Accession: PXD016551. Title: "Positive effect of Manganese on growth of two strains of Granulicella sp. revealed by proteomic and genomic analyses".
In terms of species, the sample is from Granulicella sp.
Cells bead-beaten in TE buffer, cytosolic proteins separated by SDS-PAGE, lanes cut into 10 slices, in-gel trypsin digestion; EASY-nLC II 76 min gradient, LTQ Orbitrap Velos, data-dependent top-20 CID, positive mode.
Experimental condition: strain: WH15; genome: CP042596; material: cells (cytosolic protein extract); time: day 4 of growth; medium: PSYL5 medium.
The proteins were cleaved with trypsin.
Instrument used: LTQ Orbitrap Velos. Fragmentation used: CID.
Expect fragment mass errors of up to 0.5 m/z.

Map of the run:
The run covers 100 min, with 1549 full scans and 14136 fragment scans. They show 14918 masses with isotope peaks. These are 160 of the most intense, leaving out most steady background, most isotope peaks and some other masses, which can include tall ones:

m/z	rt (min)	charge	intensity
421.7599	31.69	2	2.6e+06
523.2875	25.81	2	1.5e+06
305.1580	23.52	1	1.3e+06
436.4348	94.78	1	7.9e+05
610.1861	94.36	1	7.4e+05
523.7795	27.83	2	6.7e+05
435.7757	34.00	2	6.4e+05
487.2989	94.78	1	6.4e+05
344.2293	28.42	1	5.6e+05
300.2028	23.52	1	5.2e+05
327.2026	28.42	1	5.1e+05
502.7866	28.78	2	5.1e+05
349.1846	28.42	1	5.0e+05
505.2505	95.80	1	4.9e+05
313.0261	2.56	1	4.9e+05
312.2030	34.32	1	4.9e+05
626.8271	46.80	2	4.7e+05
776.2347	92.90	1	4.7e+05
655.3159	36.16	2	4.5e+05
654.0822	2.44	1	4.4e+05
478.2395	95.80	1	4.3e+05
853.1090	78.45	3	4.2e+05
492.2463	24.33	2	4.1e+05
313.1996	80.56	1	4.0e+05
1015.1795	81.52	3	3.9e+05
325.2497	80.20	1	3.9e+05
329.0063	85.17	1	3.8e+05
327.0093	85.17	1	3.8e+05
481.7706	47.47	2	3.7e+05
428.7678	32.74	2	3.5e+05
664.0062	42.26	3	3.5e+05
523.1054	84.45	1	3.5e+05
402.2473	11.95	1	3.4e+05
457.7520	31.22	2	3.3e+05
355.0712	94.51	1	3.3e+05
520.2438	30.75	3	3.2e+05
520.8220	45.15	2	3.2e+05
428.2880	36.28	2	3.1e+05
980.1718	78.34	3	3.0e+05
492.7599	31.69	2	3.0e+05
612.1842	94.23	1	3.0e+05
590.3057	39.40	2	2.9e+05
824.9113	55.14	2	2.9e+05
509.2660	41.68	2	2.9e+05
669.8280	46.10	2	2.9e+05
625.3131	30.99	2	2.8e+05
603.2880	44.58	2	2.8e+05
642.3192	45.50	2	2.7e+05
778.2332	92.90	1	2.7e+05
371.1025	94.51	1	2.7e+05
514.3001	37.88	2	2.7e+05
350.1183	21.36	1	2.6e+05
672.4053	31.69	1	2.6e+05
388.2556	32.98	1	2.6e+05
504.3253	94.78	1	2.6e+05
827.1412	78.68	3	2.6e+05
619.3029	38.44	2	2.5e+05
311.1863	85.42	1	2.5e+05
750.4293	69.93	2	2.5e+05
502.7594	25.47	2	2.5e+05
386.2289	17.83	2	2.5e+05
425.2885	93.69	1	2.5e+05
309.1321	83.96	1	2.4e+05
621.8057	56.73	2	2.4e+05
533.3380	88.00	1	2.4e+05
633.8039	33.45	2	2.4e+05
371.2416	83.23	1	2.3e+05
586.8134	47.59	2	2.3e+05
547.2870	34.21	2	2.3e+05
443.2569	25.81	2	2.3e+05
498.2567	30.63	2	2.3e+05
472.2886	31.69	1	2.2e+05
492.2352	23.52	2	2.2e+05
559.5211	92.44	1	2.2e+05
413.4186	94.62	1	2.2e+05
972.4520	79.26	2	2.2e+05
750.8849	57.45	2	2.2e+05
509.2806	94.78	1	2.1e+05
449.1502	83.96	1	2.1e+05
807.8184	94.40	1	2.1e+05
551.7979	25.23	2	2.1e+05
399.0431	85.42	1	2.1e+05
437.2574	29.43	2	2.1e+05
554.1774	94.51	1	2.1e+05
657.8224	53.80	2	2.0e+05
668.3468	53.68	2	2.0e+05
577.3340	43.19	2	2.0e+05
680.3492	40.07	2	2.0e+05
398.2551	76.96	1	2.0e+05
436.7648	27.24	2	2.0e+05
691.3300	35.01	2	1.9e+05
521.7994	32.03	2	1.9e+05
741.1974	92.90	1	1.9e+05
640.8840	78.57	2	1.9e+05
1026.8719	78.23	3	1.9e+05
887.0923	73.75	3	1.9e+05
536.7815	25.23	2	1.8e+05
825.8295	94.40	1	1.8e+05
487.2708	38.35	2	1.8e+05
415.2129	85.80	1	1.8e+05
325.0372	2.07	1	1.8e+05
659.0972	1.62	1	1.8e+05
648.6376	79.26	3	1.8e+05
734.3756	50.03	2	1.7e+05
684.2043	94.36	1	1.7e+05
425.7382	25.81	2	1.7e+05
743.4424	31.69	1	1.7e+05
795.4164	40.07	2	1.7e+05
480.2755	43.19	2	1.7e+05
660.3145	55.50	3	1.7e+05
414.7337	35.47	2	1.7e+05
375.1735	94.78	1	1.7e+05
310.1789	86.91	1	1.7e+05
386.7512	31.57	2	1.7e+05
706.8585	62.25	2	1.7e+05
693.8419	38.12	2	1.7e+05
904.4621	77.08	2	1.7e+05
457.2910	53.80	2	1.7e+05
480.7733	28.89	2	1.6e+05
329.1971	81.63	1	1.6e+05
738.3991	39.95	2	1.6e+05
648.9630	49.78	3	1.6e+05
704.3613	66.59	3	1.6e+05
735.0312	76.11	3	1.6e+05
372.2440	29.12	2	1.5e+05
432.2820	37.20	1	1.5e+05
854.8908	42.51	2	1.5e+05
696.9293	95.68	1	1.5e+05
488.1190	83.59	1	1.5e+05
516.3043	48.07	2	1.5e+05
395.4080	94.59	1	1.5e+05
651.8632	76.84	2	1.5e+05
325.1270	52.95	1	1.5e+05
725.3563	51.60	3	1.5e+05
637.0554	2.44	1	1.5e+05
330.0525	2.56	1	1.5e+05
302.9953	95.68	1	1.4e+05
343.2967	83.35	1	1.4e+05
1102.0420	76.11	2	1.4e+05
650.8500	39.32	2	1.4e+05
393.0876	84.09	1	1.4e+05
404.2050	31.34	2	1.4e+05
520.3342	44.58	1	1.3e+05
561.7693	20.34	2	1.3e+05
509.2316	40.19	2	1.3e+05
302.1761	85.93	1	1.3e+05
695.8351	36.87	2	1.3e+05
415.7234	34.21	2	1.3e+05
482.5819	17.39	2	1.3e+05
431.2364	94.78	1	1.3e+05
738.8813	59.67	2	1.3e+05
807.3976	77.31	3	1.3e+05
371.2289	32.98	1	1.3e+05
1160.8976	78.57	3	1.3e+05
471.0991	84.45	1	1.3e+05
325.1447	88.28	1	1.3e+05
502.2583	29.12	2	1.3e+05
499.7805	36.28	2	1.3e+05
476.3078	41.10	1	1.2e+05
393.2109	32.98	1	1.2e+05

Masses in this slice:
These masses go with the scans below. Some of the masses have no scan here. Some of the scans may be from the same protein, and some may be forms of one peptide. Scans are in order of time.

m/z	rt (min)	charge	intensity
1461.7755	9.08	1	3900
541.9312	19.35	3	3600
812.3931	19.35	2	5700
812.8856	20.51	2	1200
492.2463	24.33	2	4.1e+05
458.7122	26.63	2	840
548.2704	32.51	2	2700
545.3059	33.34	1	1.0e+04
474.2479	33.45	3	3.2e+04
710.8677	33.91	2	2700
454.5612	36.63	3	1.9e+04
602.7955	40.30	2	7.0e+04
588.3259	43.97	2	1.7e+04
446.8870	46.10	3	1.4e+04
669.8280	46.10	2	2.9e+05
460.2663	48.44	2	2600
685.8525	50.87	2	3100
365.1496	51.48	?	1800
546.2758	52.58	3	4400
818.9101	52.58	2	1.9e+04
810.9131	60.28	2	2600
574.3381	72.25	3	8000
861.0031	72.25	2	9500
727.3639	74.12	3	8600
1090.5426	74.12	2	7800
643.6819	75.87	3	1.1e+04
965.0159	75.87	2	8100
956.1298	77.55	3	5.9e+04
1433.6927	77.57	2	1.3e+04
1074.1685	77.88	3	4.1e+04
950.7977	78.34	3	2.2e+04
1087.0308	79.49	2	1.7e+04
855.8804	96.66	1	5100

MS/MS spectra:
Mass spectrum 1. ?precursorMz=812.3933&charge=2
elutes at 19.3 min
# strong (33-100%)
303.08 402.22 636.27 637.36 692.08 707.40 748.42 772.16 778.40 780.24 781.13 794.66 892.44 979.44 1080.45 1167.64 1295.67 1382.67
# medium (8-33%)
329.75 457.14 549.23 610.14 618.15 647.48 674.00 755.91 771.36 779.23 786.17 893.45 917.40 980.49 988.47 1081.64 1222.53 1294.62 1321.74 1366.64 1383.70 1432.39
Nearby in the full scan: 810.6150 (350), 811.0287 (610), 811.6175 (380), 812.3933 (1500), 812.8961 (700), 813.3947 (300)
Sequences that fit:
1. LQSQSTSNAASM[Oxidation]VQR	secure
From: Aminotransferase (HDF16_000588, A0A7W7ZA84, Granulicella aggregans)
Explained peaks: y2 (303.08); y3 (402.22); b4 (457.14); y4 (549.23); y5 (636.27); y5 isotope (637.36); y13 2+ (692.08); y6 (707.40); y14 2+ (755.91); y7 (778.40); y7 isotope (779.23); y8 (892.44); b9 (917.40); y9 (979.44); y9 isotope (980.49); b10 (988.47); y10 (1080.45); y10 isotope (1081.64); y11 (1167.64); b12 (1222.53); y12 (1295.67); b13 (1321.74); y13 (1382.67); y13 isotope (1383.70)

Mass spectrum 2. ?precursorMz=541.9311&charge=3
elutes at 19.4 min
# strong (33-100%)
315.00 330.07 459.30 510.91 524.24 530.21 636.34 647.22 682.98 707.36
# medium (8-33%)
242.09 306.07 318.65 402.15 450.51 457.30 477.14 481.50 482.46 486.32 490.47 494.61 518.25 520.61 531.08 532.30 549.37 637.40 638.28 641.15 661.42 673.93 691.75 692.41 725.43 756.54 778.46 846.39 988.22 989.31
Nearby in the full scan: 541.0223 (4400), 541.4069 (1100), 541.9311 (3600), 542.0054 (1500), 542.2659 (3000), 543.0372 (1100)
Same neutral mass as scan 1, in a different charge state and at about the same time. Recurring here: scan 1's b4, y3, y4, y5, y6, y7 and y13 2+.
Sequences that fit:
1. LQSQSTSNAASM[Oxidation]VQR	secure
From: Aminotransferase (HDF16_000588, A0A7W7ZA84, Granulicella aggregans)
Explained peaks: b2 (242.09); y5 2+ (318.65); y3 (402.15); b4 (457.30); b9 2+ (459.30); y9 2+ (490.47); b10 2+ (494.61); y4 (549.37); y5 (636.34); y5 isotope (637.40); b13 2+ (661.42); y13 2+ (691.75); y6 (707.36); b14 2+ (725.43); y7 (778.46); b8 (846.39)

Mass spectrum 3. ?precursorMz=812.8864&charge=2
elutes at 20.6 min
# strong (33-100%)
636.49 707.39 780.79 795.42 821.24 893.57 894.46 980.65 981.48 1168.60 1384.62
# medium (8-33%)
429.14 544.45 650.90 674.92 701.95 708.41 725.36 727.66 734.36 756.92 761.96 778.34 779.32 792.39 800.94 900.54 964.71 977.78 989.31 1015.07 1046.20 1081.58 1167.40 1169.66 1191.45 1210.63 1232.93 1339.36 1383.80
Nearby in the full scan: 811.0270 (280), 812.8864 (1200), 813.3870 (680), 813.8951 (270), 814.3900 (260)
Relative to scan 1, this peptide measures about 0.99 Da heavier. Shared peaks include that scan's y5, y6 and y7.
Sequences that fit:
1. LQSQSTSN[Deamidated]AASM[Oxidation]VQR	probable
From: Aminotransferase (HDF16_000588, A0A7W7ZA84, Granulicella aggregans)
Explained peaks: b5 (544.45); y5 (636.49); y6 (707.39); y6 isotope (708.41); y7 (778.34); y8 (893.57); y8 isotope (894.46); b9-H2O (900.54); y9 (980.65); y10 (1081.58); y11 (1168.60); y11 isotope (1169.66); y13 (1383.80)

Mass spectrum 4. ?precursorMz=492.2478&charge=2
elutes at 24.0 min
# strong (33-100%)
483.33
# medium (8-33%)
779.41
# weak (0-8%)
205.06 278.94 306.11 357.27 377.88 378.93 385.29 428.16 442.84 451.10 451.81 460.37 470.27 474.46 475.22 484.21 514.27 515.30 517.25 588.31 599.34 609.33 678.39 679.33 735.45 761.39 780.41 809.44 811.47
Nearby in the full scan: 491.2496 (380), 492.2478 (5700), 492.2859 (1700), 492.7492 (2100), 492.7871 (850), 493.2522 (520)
Sequences that fit:
1. GM[Oxidation]TYSAPLK	secure
From: DNA-directed RNA polymerase subunit beta (rpoB, A0A4Q0T5U3, Granulicella sibirica)
Explained peaks: b2 (205.06); b3 (306.11); y3 (357.27); y4 (428.16); b4-H2O (451.10); parent-H2O 2+ (483.33); y5 (515.30); a6 (599.34); b6-H2O (609.33); y6 (678.39); y6 isotope (679.33); y7-H2O (761.39); y7 (779.41); y7 isotope (780.41)

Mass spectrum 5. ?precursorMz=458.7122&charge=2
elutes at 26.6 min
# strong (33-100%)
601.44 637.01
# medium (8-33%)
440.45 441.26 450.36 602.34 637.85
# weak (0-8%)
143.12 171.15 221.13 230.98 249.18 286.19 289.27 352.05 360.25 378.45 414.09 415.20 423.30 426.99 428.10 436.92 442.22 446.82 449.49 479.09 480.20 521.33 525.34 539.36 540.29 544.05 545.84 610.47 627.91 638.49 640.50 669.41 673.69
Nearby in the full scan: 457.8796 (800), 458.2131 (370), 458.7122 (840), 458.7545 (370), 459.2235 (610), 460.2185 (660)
Sequences that fit: no peptide assigned

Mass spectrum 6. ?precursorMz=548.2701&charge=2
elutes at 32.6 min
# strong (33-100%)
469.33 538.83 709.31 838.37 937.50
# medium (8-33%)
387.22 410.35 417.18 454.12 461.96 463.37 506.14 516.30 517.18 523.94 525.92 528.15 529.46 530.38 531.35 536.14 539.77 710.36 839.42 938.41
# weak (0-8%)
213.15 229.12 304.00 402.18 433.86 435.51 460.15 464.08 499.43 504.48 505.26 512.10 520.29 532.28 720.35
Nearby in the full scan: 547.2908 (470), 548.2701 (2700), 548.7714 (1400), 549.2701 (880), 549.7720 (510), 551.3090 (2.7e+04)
Sequences that fit:
1. SAVEYEIER	secure
From: Aspartyl/glutamyl-tRNA(Asn/Gln) amidotransferase subunit B (gatB, A0A7W7ZEX1, Granulicella aggregans)
Explained peaks: y2 (304.00); b4 (387.22); y3 (417.18); y7 2+ (469.33); parent-H2O 2+ (538.83); y5 (709.31); y5 isotope (710.36); y6 (838.37); y6 isotope (839.42); y7 (937.50); y7 isotope (938.41)

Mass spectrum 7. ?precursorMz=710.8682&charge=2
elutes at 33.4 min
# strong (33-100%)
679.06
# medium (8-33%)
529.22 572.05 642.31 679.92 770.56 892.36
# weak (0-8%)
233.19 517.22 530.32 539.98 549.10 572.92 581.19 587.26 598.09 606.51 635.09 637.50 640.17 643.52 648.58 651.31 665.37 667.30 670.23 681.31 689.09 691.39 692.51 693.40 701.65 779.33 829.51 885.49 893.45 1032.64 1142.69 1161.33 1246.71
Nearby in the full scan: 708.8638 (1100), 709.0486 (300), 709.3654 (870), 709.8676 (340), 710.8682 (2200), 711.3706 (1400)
Sequences that fit:
1. FLQM[Oxidation]DKLPQER	secure
From: DNA-directed RNA polymerase subunit beta (rpoB, A0A4Q0T5U3, Granulicella sibirica)
Explained peaks: a2 (233.19); y4 (529.22); y4 isotope (530.32); y9-H2O 2+ (572.05); y10 2+ (637.50); y5 (642.31); b5 (651.31); y6 (770.56); b6 (779.33); y7 (885.49); b7 (892.36); b7 isotope (893.45); y8 (1032.64); y9-H2O (1142.69); b10 (1246.71)

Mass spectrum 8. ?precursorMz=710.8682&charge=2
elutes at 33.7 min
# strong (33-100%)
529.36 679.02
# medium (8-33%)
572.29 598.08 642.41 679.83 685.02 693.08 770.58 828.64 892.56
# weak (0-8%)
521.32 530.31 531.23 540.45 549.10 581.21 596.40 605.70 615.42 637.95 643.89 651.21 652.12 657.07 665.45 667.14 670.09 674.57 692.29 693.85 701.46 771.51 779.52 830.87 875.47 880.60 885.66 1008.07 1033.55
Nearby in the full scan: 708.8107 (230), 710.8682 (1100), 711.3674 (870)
The same precursor as scan 7 and at about the same time. Shared peaks include that scan's b6, b7, y4, y5, y6 and y7.
Sequences that fit:
1. FLQM[Oxidation]DKLPQER	secure
From: DNA-directed RNA polymerase subunit beta (rpoB, A0A4Q0T5U3, Granulicella sibirica)
Explained peaks: y4 (529.36); y4 isotope (530.31); y5 (642.41); y6 (770.58); y6 isotope (771.51); b6 (779.52); b7-NH3 (875.47); y7 (885.66); b7 (892.56)

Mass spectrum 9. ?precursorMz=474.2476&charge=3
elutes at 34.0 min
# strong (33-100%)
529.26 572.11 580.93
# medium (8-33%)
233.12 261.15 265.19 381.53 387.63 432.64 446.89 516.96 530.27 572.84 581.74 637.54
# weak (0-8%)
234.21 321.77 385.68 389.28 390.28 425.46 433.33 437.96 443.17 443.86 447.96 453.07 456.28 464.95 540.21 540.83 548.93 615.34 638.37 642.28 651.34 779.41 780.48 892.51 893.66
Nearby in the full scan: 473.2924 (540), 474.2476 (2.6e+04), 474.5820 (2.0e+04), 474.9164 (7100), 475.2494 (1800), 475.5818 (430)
The same neutral mass as scan 7, in a different charge state. Shared peaks include scan 7's b5, b6, b7, y4, y5 and y10 2+.
Sequences that fit:
1. FLQM[Oxidation]DKLPQER	secure
From: DNA-directed RNA polymerase subunit beta (rpoB, A0A4Q0T5U3, Granulicella sibirica)
Explained peaks: a2 (233.12); b2 (261.15); y4 2+ (265.19); y5 2+ (321.77); y6 2+ (385.68); y9 3+ (387.63); b3 (389.28); y7 2+ (443.17); b7 2+ (446.89); y8 2+ (516.96); y4 (529.26); y4 isotope (530.27); y9 2+ (580.93); y10 2+ (637.54); y5 (642.28); b5 (651.34); b6 (779.41); b6 isotope (780.48); b7 (892.51); b7 isotope (893.66)

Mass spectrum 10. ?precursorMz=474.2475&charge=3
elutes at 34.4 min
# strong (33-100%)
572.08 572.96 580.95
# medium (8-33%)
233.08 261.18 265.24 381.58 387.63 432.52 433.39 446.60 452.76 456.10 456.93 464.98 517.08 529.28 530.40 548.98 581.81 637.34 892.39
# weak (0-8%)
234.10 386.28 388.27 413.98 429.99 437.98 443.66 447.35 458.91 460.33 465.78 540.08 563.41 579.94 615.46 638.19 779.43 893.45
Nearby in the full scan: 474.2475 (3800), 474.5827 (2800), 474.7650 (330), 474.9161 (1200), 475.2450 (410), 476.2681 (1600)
The same precursor as scan 9 and at about the same time. The peaks in common include scan 9's b7, b7 2+, y4, y4 2+, y8 2+, y9 2+, y9 3+ and y10 2+.
Sequences that fit:
1. FLQM[Oxidation]DKLPQER	secure
From: DNA-directed RNA polymerase subunit beta (rpoB, A0A4Q0T5U3, Granulicella sibirica)
Explained peaks: a2 (233.08); b2 (261.18); y4 2+ (265.24); y9 3+ (387.63); b7 2+ (446.60); y8 2+ (517.08); y4 (529.28); y4 isotope (530.40); y9-H2O 2+ (572.08); y9 2+ (580.95); y10 2+ (637.34); b6 (779.43); b7 (892.39); b7 isotope (893.45)

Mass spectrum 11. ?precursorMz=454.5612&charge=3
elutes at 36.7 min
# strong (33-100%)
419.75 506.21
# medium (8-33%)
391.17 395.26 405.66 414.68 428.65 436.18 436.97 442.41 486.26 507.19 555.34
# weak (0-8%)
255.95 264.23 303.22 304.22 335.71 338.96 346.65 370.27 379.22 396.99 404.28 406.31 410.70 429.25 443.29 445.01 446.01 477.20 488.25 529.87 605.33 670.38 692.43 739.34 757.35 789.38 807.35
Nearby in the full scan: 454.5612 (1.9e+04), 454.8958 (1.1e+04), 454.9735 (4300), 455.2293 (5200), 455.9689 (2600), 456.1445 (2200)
Sequences that fit:
1. RN[Deamidated]GIIDSVDSER	probable
From: a variant or close relative of DNA-directed RNA polymerase subunit beta (rpoB, A0A4Q0T5U3, Granulicella sibirica)
Explained peaks: y2 (304.22); b6 2+ (335.71); y6 2+ (346.65); b7 2+ (379.22); y3 (391.17); y7-H2O 2+ (395.26); y7 2+ (404.28); b8-H2O 2+ (419.75); b8 2+ (428.65); b4 (442.41); b4 isotope (443.29); b9 2+ (486.26); y4-H2O (488.25); y4 (506.21); y4 isotope (507.19); b10 2+ (529.87); b5 (555.34); y5 (605.33); b6 (670.38); y6 (692.43); b7 (757.35); y7-H2O (789.38); y7 (807.35)

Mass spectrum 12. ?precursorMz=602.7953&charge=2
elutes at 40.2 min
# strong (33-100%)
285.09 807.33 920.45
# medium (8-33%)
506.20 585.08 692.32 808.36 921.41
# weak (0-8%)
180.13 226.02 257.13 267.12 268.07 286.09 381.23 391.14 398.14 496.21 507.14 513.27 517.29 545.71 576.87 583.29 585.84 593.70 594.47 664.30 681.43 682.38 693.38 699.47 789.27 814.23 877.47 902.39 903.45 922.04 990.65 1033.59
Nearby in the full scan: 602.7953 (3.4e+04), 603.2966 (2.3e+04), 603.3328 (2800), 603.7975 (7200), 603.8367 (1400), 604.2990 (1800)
Compared with scan 11, this peptide measures about 157.09 Da lighter. Recurring here: scan 11's y3, y4, y6 and y7. Moved by the same mass: that scan's b4 to 285.09 (b3 here), b5 to 398.14 (b4 here), b6 to 513.27 (b5 here).
Sequences that fit:
1. NGIIDSVDSER	secure
From: a variant or close relative of DNA-directed RNA polymerase subunit beta (rpoB, A0A4Q0T5U3, Granulicella sibirica)
Explained peaks: a3 (257.13); b3-H2O (267.12); b3-NH3 (268.07); b3 (285.09); b4-NH3 (381.23); y3 (391.14); b4 (398.14); b5-NH3 (496.21); y4 (506.20); y4 isotope (507.14); b5 (513.27); y9 2+ (517.29); b6-NH3 (583.29); parent-H2O 2+ (593.70); y6 (692.32); y6 isotope (693.38); y7-H2O (789.27); y7 (807.33); y7 isotope (808.36); b8 (814.23); y8-H2O (902.39); y8 (920.45); y8 isotope (921.41); y9 (1033.59)

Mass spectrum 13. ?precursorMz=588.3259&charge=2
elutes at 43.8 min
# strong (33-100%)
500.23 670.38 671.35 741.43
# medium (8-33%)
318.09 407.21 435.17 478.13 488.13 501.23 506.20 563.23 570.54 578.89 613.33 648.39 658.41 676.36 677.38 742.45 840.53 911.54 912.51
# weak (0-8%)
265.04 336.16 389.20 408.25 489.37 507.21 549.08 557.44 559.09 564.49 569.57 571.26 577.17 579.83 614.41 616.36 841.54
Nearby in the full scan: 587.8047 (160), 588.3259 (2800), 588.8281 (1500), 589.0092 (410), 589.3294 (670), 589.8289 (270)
Sequences that fit:
1. YTAVAGIPEVR	secure
From: Aminotransferase (HDF16_000588, A0A7W7ZA84, Granulicella aggregans)
Explained peaks: b2 (265.04); b3-H2O (318.09); b3 (336.16); a4 (407.21); b4 (435.17); y4 (500.23); y4 isotope (501.23); b5 (506.20); b5 isotope (507.21); b6 (563.23); y5 (613.33); y5 isotope (614.41); a7 (648.39); b7-H2O (658.41); y6 (670.38); y6 isotope (671.35); b7 (676.36); b7 isotope (677.38); y7 (741.43); y7 isotope (742.45); y8 (840.53); y8 isotope (841.54); y9 (911.54); y9 isotope (912.51)

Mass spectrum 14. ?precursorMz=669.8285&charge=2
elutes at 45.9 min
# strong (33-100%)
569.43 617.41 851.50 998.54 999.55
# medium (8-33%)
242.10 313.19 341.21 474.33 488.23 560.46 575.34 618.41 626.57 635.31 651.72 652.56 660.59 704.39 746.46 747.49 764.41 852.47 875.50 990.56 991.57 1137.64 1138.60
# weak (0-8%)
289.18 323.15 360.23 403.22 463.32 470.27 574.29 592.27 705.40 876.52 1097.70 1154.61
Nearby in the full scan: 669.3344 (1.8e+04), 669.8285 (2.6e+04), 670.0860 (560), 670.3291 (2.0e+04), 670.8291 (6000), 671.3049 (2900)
Sequences that fit:
1. SPGVFFETANNR	secure
From: DNA-directed RNA polymerase subunit beta (rpoB, A0A4Q0T5U3, Granulicella sibirica)
Explained peaks: b3 (242.10); y2 (289.18); a4 (313.19); b4-H2O (323.15); b4 (341.21); y3 (403.22); b5-H2O (470.27); y4 (474.33); b5 (488.23); y5 (575.34); b6-H2O (617.41); b6-H2O isotope (618.41); y11 2+ (626.57); b6 (635.31); y6 (704.39); y6 isotope (705.40); b7-H2O (746.46); b7-H2O isotope (747.49); b7 (764.41); y7 (851.50); y7 isotope (852.47); y8 (998.54); y8 isotope (999.55); y9 (1097.70); y10-NH3 (1137.64); y10-NH3 isotope (1138.60); y10 (1154.61)

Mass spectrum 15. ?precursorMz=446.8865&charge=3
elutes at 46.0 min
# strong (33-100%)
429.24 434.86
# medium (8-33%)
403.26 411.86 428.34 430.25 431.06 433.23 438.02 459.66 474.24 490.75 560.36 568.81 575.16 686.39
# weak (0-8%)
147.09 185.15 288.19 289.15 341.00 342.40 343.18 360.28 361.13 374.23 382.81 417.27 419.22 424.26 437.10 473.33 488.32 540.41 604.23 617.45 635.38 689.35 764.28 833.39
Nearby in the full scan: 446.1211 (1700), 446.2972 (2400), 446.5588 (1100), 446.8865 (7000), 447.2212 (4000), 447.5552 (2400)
The same neutral mass as scan 14, in a different charge state and at about the same time. The peaks in common include scan 14's b4, b5, b6, b7, y3, y4 and y5.
Sequences that fit:
1. SPGVFFETANNR	secure
From: DNA-directed RNA polymerase subunit beta (rpoB, A0A4Q0T5U3, Granulicella sibirica)
Explained peaks: b2 (185.15); y5 2+ (288.19); b4 (341.00); b7 2+ (382.81); y3 (403.26); b8-H2O 2+ (424.26); b8 2+ (433.23); b9-H2O 2+ (459.66); y4 (474.24); b5 (488.32); y8-H2O 2+ (490.75); y10-H2O 2+ (568.81); y5 (575.16); b6 (635.38); y6-H2O (686.39); b7 (764.28); y7-H2O (833.39)

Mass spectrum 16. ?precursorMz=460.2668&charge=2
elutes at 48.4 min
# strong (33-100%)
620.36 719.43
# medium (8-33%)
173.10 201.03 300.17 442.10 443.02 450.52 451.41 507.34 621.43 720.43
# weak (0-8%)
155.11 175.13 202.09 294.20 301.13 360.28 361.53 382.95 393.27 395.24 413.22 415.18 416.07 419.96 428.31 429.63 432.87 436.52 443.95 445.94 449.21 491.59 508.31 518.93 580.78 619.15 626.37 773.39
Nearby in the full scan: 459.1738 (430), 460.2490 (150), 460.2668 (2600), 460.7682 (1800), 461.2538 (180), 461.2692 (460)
Sequences that fit:
1. AEVLNVFK	secure
From: Translation initiation factor IF-2 (infB, A0A7W7Z9V0, Granulicella aggregans)
Explained peaks: a2 (173.10); b2 (201.03); y2 (294.20); b3 (300.17); y6 2+ (360.28); y3 (393.27); b4-H2O (395.24); b4 (413.22); parent-H2O 2+ (451.41); y4 (507.34); y4 isotope (508.31); y5 (620.36); y5 isotope (621.43); b6 (626.37); y6 (719.43); y6 isotope (720.43); b7 (773.39)

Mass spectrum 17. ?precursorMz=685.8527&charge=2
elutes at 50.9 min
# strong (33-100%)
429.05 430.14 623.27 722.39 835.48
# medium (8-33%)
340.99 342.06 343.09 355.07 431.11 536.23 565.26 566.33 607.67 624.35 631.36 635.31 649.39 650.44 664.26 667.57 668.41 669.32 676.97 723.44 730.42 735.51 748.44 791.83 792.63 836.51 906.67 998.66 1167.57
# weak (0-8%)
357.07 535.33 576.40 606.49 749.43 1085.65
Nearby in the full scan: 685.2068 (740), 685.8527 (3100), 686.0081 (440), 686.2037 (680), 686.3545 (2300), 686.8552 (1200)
Sequences that fit:
1. LGDSYIVGNTFGK	secure
From: Translation initiation factor IF-2 (infB, A0A7W7Z9V0, Granulicella aggregans)
Explained peaks: b5 (536.23); y5 (566.33); y6-NH3 (606.49); y6 (623.27); y6 isotope (624.35); b6-H2O (631.36); b6 (649.39); parent-H2O 2+ (676.97); y7 (722.39); y7 isotope (723.44); b7-H2O (730.42); b7 (748.44); b7 isotope (749.43); y8 (835.48); y8 isotope (836.51); y9 (998.66); y10 (1085.65); b11 (1167.57)

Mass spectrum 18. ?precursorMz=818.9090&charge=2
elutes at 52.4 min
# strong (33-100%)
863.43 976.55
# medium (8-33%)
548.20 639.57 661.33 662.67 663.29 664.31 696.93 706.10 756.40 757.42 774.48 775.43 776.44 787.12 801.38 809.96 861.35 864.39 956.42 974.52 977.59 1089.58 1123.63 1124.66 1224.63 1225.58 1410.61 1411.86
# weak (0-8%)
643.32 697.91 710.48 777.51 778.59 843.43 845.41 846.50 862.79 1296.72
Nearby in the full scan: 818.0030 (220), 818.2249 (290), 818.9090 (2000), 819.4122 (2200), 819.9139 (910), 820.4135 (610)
Sequences that fit:
1. LIDATM[Oxidation]ISIDGTENK	secure
From: a variant or close relative of Enolase (eno, A0A7W7ZDN5, Granulicella aggregans)
Explained peaks: y5 (548.20); y12-H2O 2+ (639.57); b6-H2O (643.32); b6 (661.33); y6 (663.29); y6 isotope (664.31); y13-H2O 2+ (696.93); y13 2+ (706.10); b7-H2O (756.40); b7-H2O isotope (757.42); b7 (774.48); b7 isotope (775.43); y7 (776.44); y7 isotope (777.51); parent-H2O 2+ (809.96); b8-H2O (843.43); y8-H2O (845.41); b8 (861.35); y8 (863.43); y8 isotope (864.39); b9 (974.52); y9 (976.55); y9 isotope (977.59); b10 (1089.58); y10 (1123.63); y10 isotope (1124.66); y11 (1224.63); y11 isotope (1225.58); y13 (1410.61)

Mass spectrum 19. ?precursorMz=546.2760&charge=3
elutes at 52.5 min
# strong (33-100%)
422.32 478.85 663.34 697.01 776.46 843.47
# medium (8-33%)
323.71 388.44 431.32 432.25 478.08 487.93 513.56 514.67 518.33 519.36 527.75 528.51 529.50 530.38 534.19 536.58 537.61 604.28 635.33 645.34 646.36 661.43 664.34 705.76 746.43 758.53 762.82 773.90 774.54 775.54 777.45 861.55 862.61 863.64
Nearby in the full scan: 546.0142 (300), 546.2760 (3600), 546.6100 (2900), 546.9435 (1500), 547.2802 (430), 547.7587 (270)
Same neutral mass as scan 18, in a different charge state and at about the same time. Shared peaks include scan 18's b6, b7, b8, y6, y7 and y8.
Sequences that fit:
1. LIDATM[Oxidation]ISIDGTENK	secure
From: a variant or close relative of Enolase (eno, A0A7W7ZDN5, Granulicella aggregans)
Explained peaks: b8-H2O 2+ (422.32); b8 2+ (431.32); b9-H2O 2+ (478.85); b9 2+ (487.93); y5-H2O (530.38); y6-H2O (645.34); b6 (661.43); y6 (663.34); y6 isotope (664.34); y13-H2O 2+ (697.01); b7 (774.54); b7 isotope (775.54); y7 (776.46); y7 isotope (777.45); b8-H2O (843.47); b8 (861.55); y8 (863.64)

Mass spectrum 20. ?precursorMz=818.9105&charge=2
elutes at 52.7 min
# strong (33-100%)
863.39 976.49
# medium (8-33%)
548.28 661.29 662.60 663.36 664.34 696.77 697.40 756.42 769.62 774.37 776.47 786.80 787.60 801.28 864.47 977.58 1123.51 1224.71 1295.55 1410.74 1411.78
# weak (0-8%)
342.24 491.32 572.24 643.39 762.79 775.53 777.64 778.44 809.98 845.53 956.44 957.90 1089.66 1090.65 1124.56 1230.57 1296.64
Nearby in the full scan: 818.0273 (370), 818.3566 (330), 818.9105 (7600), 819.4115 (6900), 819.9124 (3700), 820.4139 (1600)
The same neutral mass as scan 19, in a different charge state and at about the same time. Recurring here: that scan's b6, b7, y6, y7 and y8.
Sequences that fit:
1. LIDATM[Oxidation]ISIDGTENK	secure
From: a variant or close relative of Enolase (eno, A0A7W7ZDN5, Granulicella aggregans)
Explained peaks: b3 (342.24); y4 (491.32); y5 (548.28); b6-H2O (643.39); b6 (661.29); y6 (663.36); y6 isotope (664.34); y13-H2O 2+ (696.77); b7-H2O (756.42); b7 (774.37); b7 isotope (775.53); y7 (776.47); y7 isotope (777.64); parent-H2O 2+ (809.98); y8-H2O (845.53); y8 (863.39); y8 isotope (864.47); b9-H2O (956.44); y9 (976.49); y9 isotope (977.58); b10 (1089.66); b10 isotope (1090.65); y10 (1123.51); y10 isotope (1124.56); y11 (1224.71); b12-NH3 (1230.57); y12 (1295.55); y12 isotope (1296.64); y13 (1410.74); y13 isotope (1411.78)

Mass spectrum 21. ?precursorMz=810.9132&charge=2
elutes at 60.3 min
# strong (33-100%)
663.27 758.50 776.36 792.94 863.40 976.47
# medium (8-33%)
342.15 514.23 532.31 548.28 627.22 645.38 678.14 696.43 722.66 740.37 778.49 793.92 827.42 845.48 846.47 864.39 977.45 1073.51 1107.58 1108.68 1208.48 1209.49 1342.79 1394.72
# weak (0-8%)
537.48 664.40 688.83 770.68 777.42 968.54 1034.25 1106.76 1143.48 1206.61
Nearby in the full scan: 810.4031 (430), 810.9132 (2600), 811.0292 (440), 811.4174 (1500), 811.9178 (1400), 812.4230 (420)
Against scan 18, this peptide measures about 15.99 Da lighter. Recurring here: that scan's y5, y6, y7, y8 and y9. Moved by the same mass: scan 18's b6 to 645.38, b7 to 758.50, b8 to 845.48, b10 to 1073.51, y10 to 1107.58.
Sequences that fit:
1. LIDATMISIDGTENK	secure
From: a variant or close relative of Enolase (eno, A0A7W7ZDN5, Granulicella aggregans)
Explained peaks: b3 (342.15); b5 (514.23); y5 (548.28); b6-H2O (627.22); b6 (645.38); y6 (663.27); y6 isotope (664.40); y13-H2O 2+ (688.83); b7-H2O (740.37); b7 (758.50); y7 (776.36); y7 isotope (777.42); b8-H2O (827.42); b8 (845.48); b8 isotope (846.47); y8 (863.40); y8 isotope (864.39); y9 (976.47); y9 isotope (977.45); b10 (1073.51); y10 (1107.58); y10 isotope (1108.68); y11 (1208.48); y13 (1394.72)

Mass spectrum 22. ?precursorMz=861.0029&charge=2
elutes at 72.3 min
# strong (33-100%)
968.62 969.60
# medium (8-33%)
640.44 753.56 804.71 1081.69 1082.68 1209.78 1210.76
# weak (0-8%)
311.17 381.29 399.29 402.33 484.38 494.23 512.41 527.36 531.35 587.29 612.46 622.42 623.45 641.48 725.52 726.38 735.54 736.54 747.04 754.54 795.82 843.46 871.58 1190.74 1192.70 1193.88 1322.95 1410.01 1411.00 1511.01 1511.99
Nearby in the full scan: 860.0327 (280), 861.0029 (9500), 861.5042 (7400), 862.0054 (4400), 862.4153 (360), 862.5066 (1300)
Sequences that fit:
1. IPTSIQIPNLIEVQR	secure
From: DNA-directed RNA polymerase subunit beta (rpoB, A0A4Q0T5U3, Granulicella sibirica)
Explained peaks: b4-H2O (381.29); b4 (399.29); y3 (402.33); a5 (484.38); b5-H2O (494.23); b5 (512.41); y4 (531.35); a6 (612.46); b6-H2O (622.42); b6 (640.44); b6 isotope (641.48); a7 (725.52); b7-H2O (735.54); y13-H2O 2+ (747.04); b7 (753.56); b7 isotope (754.54); y14 2+ (804.71); y7 (871.58); y8 (968.62); y8 isotope (969.60); y9 (1081.69); y9 isotope (1082.68); b11 (1190.74); y10-NH3 (1192.70); y10-NH3 isotope (1193.88); y10 (1209.78); y10 isotope (1210.76); y11 (1322.95); y12 (1410.01); y12 isotope (1411.00); y13 (1511.01); y13 isotope (1511.99)

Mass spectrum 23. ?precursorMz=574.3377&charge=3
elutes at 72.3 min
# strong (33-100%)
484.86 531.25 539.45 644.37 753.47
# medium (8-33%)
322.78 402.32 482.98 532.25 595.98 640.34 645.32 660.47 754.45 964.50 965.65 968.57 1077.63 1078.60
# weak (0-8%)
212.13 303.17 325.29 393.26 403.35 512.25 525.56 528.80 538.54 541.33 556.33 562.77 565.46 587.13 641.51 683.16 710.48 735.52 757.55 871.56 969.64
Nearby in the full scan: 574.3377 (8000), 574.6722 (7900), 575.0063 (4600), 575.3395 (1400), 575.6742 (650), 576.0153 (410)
Same neutral mass as scan 22, in a different charge state and at about the same time. Shared peaks include scan 22's b5, b6, b7, y3, y4, y7 and y8.
Sequences that fit:
1. IPTSIQIPNLIEVQR	secure
From: DNA-directed RNA polymerase subunit beta (rpoB, A0A4Q0T5U3, Granulicella sibirica)
Explained peaks: y2 (303.17); y5 2+ (322.78); y3 (402.32); y3 isotope (403.35); b9 2+ (482.98); y8 2+ (484.86); b5 (512.25); y4 (531.25); y4 isotope (532.25); b10 2+ (539.45); y9 2+ (541.33); b11 2+ (595.98); b6 (640.34); b6 isotope (641.51); y5 (644.37); y5 isotope (645.32); b12 2+ (660.47); b7-H2O (735.52); b7 (753.47); b7 isotope (754.45); y6 (757.55); y7 (871.56); b9 (964.50); b9 isotope (965.65); y8 (968.57); y8 isotope (969.64); b10 (1077.63); b10 isotope (1078.60)

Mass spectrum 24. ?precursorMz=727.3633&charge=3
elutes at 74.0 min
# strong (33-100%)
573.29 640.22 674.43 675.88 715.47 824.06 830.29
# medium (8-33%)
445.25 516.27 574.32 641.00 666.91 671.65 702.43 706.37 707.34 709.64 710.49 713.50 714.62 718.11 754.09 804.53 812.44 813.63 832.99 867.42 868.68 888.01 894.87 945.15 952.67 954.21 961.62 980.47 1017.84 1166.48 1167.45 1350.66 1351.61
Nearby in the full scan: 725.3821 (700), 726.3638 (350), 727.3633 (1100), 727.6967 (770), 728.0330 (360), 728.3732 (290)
Sequences that fit:
1. SGETEDTFIADLAVGTGAGQIK	probable
From: Enolase (eno, A0A7W7ZDN5, Granulicella aggregans)
Explained peaks: y4 (445.25); y5 (516.27); y6 (573.29); y6 isotope (574.32); b12 2+ (640.22); b13-H2O 2+ (666.91); y7 (674.43); b13 2+ (675.88); b15 2+ (754.09); b16 2+ (804.53); y9-H2O (812.44); b17-H2O 2+ (824.06); b17 2+ (832.99); b8 (867.42); b18 2+ (868.68); b19-H2O 2+ (888.01); y19-H2O 2+ (945.15); y19 2+ (954.21); b9 (980.47); b11 (1166.48); b11 isotope (1167.45); b13 (1350.66); b13 isotope (1351.61)

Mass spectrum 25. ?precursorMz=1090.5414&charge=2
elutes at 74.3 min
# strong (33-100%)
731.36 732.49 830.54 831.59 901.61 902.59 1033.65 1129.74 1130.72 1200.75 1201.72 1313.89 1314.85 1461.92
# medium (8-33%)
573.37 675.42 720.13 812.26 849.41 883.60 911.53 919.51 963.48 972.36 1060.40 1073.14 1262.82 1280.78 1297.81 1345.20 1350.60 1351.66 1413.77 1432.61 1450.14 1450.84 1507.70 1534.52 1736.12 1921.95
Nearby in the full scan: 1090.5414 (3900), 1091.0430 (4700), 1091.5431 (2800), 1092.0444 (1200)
Sequences that fit:
1. SGETEDTFIADLAVGTGAGQIK	probable
From: Enolase (eno, A0A7W7ZDN5, Granulicella aggregans)
Explained peaks: y6 (573.37); y8 (731.36); y8 isotope (732.49); y9 (830.54); y9 isotope (831.59); b8-H2O (849.41); y10-H2O (883.60); y10 (901.61); b9-NH3 (963.48); y12 (1129.74); y13 (1200.75); y14 (1313.89); y14 isotope (1314.85); b13 (1350.60); b13 isotope (1351.66)

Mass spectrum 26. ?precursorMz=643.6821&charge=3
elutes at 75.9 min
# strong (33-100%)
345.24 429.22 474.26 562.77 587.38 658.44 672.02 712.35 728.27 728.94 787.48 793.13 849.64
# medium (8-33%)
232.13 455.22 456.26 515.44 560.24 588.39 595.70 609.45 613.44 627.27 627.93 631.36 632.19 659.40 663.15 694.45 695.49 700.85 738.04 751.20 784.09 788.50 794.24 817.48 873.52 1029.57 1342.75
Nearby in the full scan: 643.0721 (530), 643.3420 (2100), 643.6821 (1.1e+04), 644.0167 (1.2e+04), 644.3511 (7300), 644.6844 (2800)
Sequences that fit:
1. VNQIGTVSETLEAIELGR	secure
From: Enolase (eno, A0A7W7ZDN5, Granulicella aggregans)
Explained peaks: y2 (232.13); y3 (345.24); b4 (455.22); y4 (474.26); b10 2+ (515.44); b11-H2O 2+ (562.77); y5 (587.38); y5 isotope (588.39); y11 2+ (609.45); b6 (613.44); b12-H2O 2+ (627.27); y6 (658.44); y6 isotope (659.40); b13-H2O 2+ (663.15); b13 2+ (672.02); b7-H2O (694.45); y13-NH3 2+ or y13-H2O 2+ (700.85); b7 (712.35); b14 2+ (728.27); y14 2+ (738.04); b15-H2O 2+ (784.09); y7 (787.48); y7 isotope (788.50); b15 2+ (793.13); b16 2+ (849.64); b10 (1029.57); b13 (1342.75)

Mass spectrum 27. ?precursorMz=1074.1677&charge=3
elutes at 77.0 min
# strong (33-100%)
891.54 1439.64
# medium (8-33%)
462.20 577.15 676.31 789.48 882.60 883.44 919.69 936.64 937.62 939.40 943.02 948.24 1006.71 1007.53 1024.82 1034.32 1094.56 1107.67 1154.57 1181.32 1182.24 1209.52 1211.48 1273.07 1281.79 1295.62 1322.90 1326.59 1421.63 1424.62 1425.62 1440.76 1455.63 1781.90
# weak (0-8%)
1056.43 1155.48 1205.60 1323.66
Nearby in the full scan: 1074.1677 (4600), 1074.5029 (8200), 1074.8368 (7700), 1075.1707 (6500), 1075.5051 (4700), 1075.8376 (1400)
Sequences that fit:
1. DMKEQEVFFGDIPLM[Oxidation]SQN[Deamidated]GTFIVN[Deamidated]GTER	probable
From: DNA-directed RNA polymerase subunit beta (rpoB, A0A4Q0T5U3, Granulicella sibirica)
Explained peaks: y4 (462.20); y5 (577.15); y6 (676.31); y7 (789.48); y16-H2O 2+ (882.60); y16 2+ (891.54); y8 (936.64); y17-NH3 2+ or y17-H2O 2+ (939.40); y17 2+ (948.24); b17 2+ (1006.71); b8 (1007.53); y19 2+ (1034.32); y10 (1094.56); y20 2+ (1107.67); b9 (1154.57); b9 isotope (1155.48); y21 2+ (1181.32); y11 (1209.52); b10 (1211.48); b22 2+ (1273.07); b23 2+ (1322.90); b11 (1326.59); b12-H2O (1421.63); y13 (1424.62); y13 isotope (1425.62); b12 (1439.64); b12 isotope (1440.76); y16 (1781.90)

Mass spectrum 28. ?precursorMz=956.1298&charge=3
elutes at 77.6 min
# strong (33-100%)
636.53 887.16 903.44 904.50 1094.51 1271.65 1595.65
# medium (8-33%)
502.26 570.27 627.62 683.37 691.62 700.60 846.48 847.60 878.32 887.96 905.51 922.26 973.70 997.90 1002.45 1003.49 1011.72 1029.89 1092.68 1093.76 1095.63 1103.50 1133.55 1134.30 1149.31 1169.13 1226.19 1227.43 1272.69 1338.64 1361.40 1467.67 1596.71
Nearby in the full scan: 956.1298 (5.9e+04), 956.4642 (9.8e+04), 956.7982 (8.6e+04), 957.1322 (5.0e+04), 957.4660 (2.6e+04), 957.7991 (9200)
Sequences that fit:
1. TQLYDGMLGDPFEQPATVGYIYM[Oxidation]LK	secure
From: a variant or close relative of DNA-directed RNA polymerase subunit beta (rpoB, A0A4Q0T5U3, Granulicella sibirica)
Explained peaks: y4 (570.27); y11 2+ (636.53); y5 (683.37); y12 2+ (700.60); y6 (846.48); y6 isotope (847.60); y15 2+ (887.16); y7 (903.44); y7 isotope (904.50); b8 (922.26); y8 (1002.45); y8 isotope (1003.49); y18 2+ (1029.89); b20 2+ (1092.68); b10 (1094.51); b10 isotope (1095.63); y9 (1103.50); b21 2+ (1149.31); y11 (1271.65); y11 isotope (1272.69); b12 (1338.64); b13 (1467.67); b14 (1595.65); b14 isotope (1596.71)

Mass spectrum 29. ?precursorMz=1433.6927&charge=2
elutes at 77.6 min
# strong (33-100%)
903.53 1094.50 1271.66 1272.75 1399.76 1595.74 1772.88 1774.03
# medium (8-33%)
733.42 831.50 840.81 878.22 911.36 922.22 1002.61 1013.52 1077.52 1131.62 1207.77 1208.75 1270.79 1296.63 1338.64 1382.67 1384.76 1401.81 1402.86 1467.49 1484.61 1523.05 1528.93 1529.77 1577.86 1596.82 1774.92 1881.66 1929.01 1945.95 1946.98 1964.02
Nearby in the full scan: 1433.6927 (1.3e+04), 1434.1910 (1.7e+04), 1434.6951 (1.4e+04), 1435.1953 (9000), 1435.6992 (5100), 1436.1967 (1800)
Same neutral mass as scan 28, at another charge and at about the same time. Shared peaks include that scan's b10, b12, b14, y7, y8 and y11.
Sequences that fit:
1. TQLYDGMLGDPFEQPATVGYIYM[Oxidation]LK	probable
From: a variant or close relative of DNA-directed RNA polymerase subunit beta (rpoB, A0A4Q0T5U3, Granulicella sibirica)
Explained peaks: y15-H2O 2+ (878.22); y7 (903.53); y8 (1002.61); b10-NH3 (1077.52); b10 (1094.50); y11 (1271.66); y11 isotope (1272.75); b12 (1338.64); y12 (1399.76); y13 (1528.93); y13 isotope (1529.77); b14 (1595.74); b14 isotope (1596.82); y15 (1772.88); y15 isotope (1774.03); b18-H2O (1945.95); b18-NH3 (1946.98); b18 (1964.02)

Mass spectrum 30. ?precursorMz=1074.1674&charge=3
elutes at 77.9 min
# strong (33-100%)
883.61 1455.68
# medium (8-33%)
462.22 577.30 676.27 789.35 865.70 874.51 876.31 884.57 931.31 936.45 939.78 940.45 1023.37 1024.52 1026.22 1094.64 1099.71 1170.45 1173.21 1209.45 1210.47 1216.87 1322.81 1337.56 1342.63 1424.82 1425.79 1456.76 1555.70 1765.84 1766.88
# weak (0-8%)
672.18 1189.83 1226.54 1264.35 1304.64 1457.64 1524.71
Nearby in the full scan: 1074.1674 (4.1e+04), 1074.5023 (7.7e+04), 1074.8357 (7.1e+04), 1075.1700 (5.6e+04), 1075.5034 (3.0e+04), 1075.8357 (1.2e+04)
The same precursor as scan 27. A modification may sit on another residue here, which would move the fragments between the two sites. The peaks in common include scan 27's b23 2+, y4, y5, y6, y7, y8, y10 and y13.
Sequences that fit:
1. DM[Oxidation]KEQEVFFGDIPLMSQN[Deamidated]GTFIVN[Deamidated]GTER	secure
From: DNA-directed RNA polymerase subunit beta (rpoB, A0A4Q0T5U3, Granulicella sibirica)
Explained peaks: y4 (462.22); y5 (577.30); b11 2+ (672.18); y6 (676.27); y7 (789.35); y16-H2O 2+ (874.51); b7 (876.31); y16 2+ (883.61); y8 (936.45); y17 2+ (939.78); b8 (1023.37); b8 isotope (1024.52); y19 2+ (1026.22); y10 (1094.64); y20 2+ (1099.71); b9 (1170.45); y21 2+ (1173.21); y11 or b10-H2O (1209.45); b21 2+ (1216.87); b23 2+ (1322.81); y12 (1337.56); y13 (1424.82); y13 isotope (1425.79); b12 (1455.68); b12 isotope (1456.76); a13 (1524.71); y14 (1555.70); y16 (1765.84); y16 isotope (1766.88)

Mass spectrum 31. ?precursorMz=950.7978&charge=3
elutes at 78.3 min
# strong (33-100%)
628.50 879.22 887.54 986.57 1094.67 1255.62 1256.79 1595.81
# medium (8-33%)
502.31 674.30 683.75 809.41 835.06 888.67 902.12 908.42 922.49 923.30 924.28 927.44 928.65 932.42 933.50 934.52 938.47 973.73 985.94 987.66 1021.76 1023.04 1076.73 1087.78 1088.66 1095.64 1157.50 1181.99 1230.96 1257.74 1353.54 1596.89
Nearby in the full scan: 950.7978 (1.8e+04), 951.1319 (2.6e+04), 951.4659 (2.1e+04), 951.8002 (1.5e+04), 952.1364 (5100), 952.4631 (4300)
Against scan 28, this peptide measures about 16.00 Da lighter. Shared peaks include scan 28's b8, b10 and b14. Shifted by that mass, divided by the ion's charge: that scan's y7 to 887.54, y8 to 986.57, y11 to 1255.62, y11 2+ to 628.50, y15 2+ to 879.22.
Sequences that fit:
1. TQLYDGMLGDPFEQPATVGYIYMLK	probable
From: a variant or close relative of DNA-directed RNA polymerase subunit beta (rpoB, A0A4Q0T5U3, Granulicella sibirica)
Explained peaks: y11 2+ (628.50); b7 (809.41); y15 2+ (879.22); y7 (887.54); y7 isotope (888.67); b8 (922.49); b8 isotope (923.30); b18-H2O 2+ (973.73); y8 (986.57); y8 isotope (987.66); y18 2+ (1021.76); b10 (1094.67); b10 isotope (1095.64); b22 2+ (1230.96); y11 (1255.62); y11 isotope (1256.79); b14 (1595.81); b14 isotope (1596.89)

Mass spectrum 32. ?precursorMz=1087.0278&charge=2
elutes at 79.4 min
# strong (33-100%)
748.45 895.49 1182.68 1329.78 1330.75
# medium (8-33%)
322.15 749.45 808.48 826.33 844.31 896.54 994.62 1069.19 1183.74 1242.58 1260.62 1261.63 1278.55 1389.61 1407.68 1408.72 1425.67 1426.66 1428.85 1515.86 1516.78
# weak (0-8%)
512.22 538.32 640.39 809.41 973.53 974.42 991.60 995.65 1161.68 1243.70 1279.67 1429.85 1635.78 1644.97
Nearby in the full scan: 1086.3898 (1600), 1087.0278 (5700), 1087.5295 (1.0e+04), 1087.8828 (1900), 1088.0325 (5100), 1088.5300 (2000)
Sequences that fit:
1. EDN[Deamidated]GLQSVFTSVFPITDFR	probable
2. EDNGLQ[Deamidated]SVFTSVFPITDFR	outside chance
The fragments leave the site open.
From: DNA-directed RNA polymerase subunit beta (rpoB, A0A4Q0T5U3, Granulicella sibirica)
Explained peaks, taking the likeliest candidate: y2 (322.15); b5-H2O (512.22); y4 (538.32); b6-H2O (640.39); y6 (748.45); y6 isotope (749.45); b8-H2O (826.33); b8 (844.31); y7 (895.49); y7 isotope (896.54); b9-H2O (973.53); b9 (991.60); y8 (994.62); y8 isotope (995.65); b11-H2O (1161.68); y10 (1182.68); y10 isotope (1183.74); b12-H2O (1260.62); b12 (1278.55); b12 isotope (1279.67); y11 (1329.78); y11 isotope (1330.75); b13-H2O (1407.68); b13 (1425.67); b13 isotope (1426.66); y12 (1428.85); y12 isotope (1429.85); y13 (1515.86); y13 isotope (1516.78); b15 (1635.78)

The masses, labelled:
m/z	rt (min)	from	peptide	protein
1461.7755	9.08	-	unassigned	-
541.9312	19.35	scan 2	LQSQSTSNAASM[Oxidation]VQR	Aminotransferase (A0A7W7ZA84)
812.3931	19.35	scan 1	LQSQSTSNAASM[Oxidation]VQR	Aminotransferase (A0A7W7ZA84)
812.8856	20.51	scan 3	LQSQSTSN[Deamidated]AASM[Oxidation]VQR	Aminotransferase (A0A7W7ZA84)
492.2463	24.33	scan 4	GM[Oxidation]TYSAPLK	rpoB
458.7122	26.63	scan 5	unassigned	-
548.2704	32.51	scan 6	SAVEYEIER	gatB
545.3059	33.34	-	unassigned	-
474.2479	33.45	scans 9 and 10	FLQM[Oxidation]DKLPQER	rpoB
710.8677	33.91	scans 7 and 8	FLQM[Oxidation]DKLPQER	rpoB
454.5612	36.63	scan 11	RN[Deamidated]GIIDSVDSER	a variant or close relative of rpoB
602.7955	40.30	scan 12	NGIIDSVDSER	a variant or close relative of rpoB
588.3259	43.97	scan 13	YTAVAGIPEVR	Aminotransferase (A0A7W7ZA84)
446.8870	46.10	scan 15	SPGVFFETANNR	rpoB
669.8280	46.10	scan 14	SPGVFFETANNR	rpoB
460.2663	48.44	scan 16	AEVLNVFK	infB
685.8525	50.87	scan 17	LGDSYIVGNTFGK	infB
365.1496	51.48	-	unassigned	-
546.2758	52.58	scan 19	LIDATM[Oxidation]ISIDGTENK	a variant or close relative of eno
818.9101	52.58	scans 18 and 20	LIDATM[Oxidation]ISIDGTENK	a variant or close relative of eno
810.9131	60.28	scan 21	LIDATMISIDGTENK	a variant or close relative of eno
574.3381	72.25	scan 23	IPTSIQIPNLIEVQR	rpoB
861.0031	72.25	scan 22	IPTSIQIPNLIEVQR	rpoB
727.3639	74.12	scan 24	SGETEDTFIADLAVGTGAGQIK	eno
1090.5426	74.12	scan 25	SGETEDTFIADLAVGTGAGQIK	eno
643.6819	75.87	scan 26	VNQIGTVSETLEAIELGR	eno
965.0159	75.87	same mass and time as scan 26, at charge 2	VNQIGTVSETLEAIELGR	eno
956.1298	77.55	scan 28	TQLYDGMLGDPFEQPATVGYIYM[Oxidation]LK	a variant or close relative of rpoB
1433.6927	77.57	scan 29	TQLYDGMLGDPFEQPATVGYIYM[Oxidation]LK	a variant or close relative of rpoB
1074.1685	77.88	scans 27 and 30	DM[Oxidation]KEQEVFFGDIPLMSQN[Deamidated]GTFIVN[Deamidated]GTER	rpoB
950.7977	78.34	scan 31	TQLYDGMLGDPFEQPATVGYIYMLK	a variant or close relative of rpoB
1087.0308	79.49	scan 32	EDN[Deamidated]GLQSVFTSVFPITDFR (site uncertain)	rpoB
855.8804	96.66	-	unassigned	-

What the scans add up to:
- Scans 1, 2, 3 and 13: 2 peptides of Aminotransferase (HDF16_000588, A0A7W7ZA84, Granulicella aggregans). These scans cover residues 70-80 and 267-281 of its 398 residues.
- Scans 4, 7, 8, 9, 10, 11, 12, 14, 15, 22, 23, 27, 28, 29, 30, 31 and 32: 9 peptides of DNA-directed RNA polymerase subunit beta (rpoB, A0A4Q0T5U3, Granulicella sibirica) or of its close relatives.
- Scans 16 and 17: 2 peptides of Translation initiation factor IF-2 (infB, A0A7W7Z9V0, Granulicella aggregans). These scans cover residues 746-758 and 951-958 of its 1076 residues.
- Scans 18, 19, 20, 21, 24, 25 and 26: 3 peptides of Enolase (eno, A0A7W7ZDN5, Granulicella aggregans) or of its close relatives.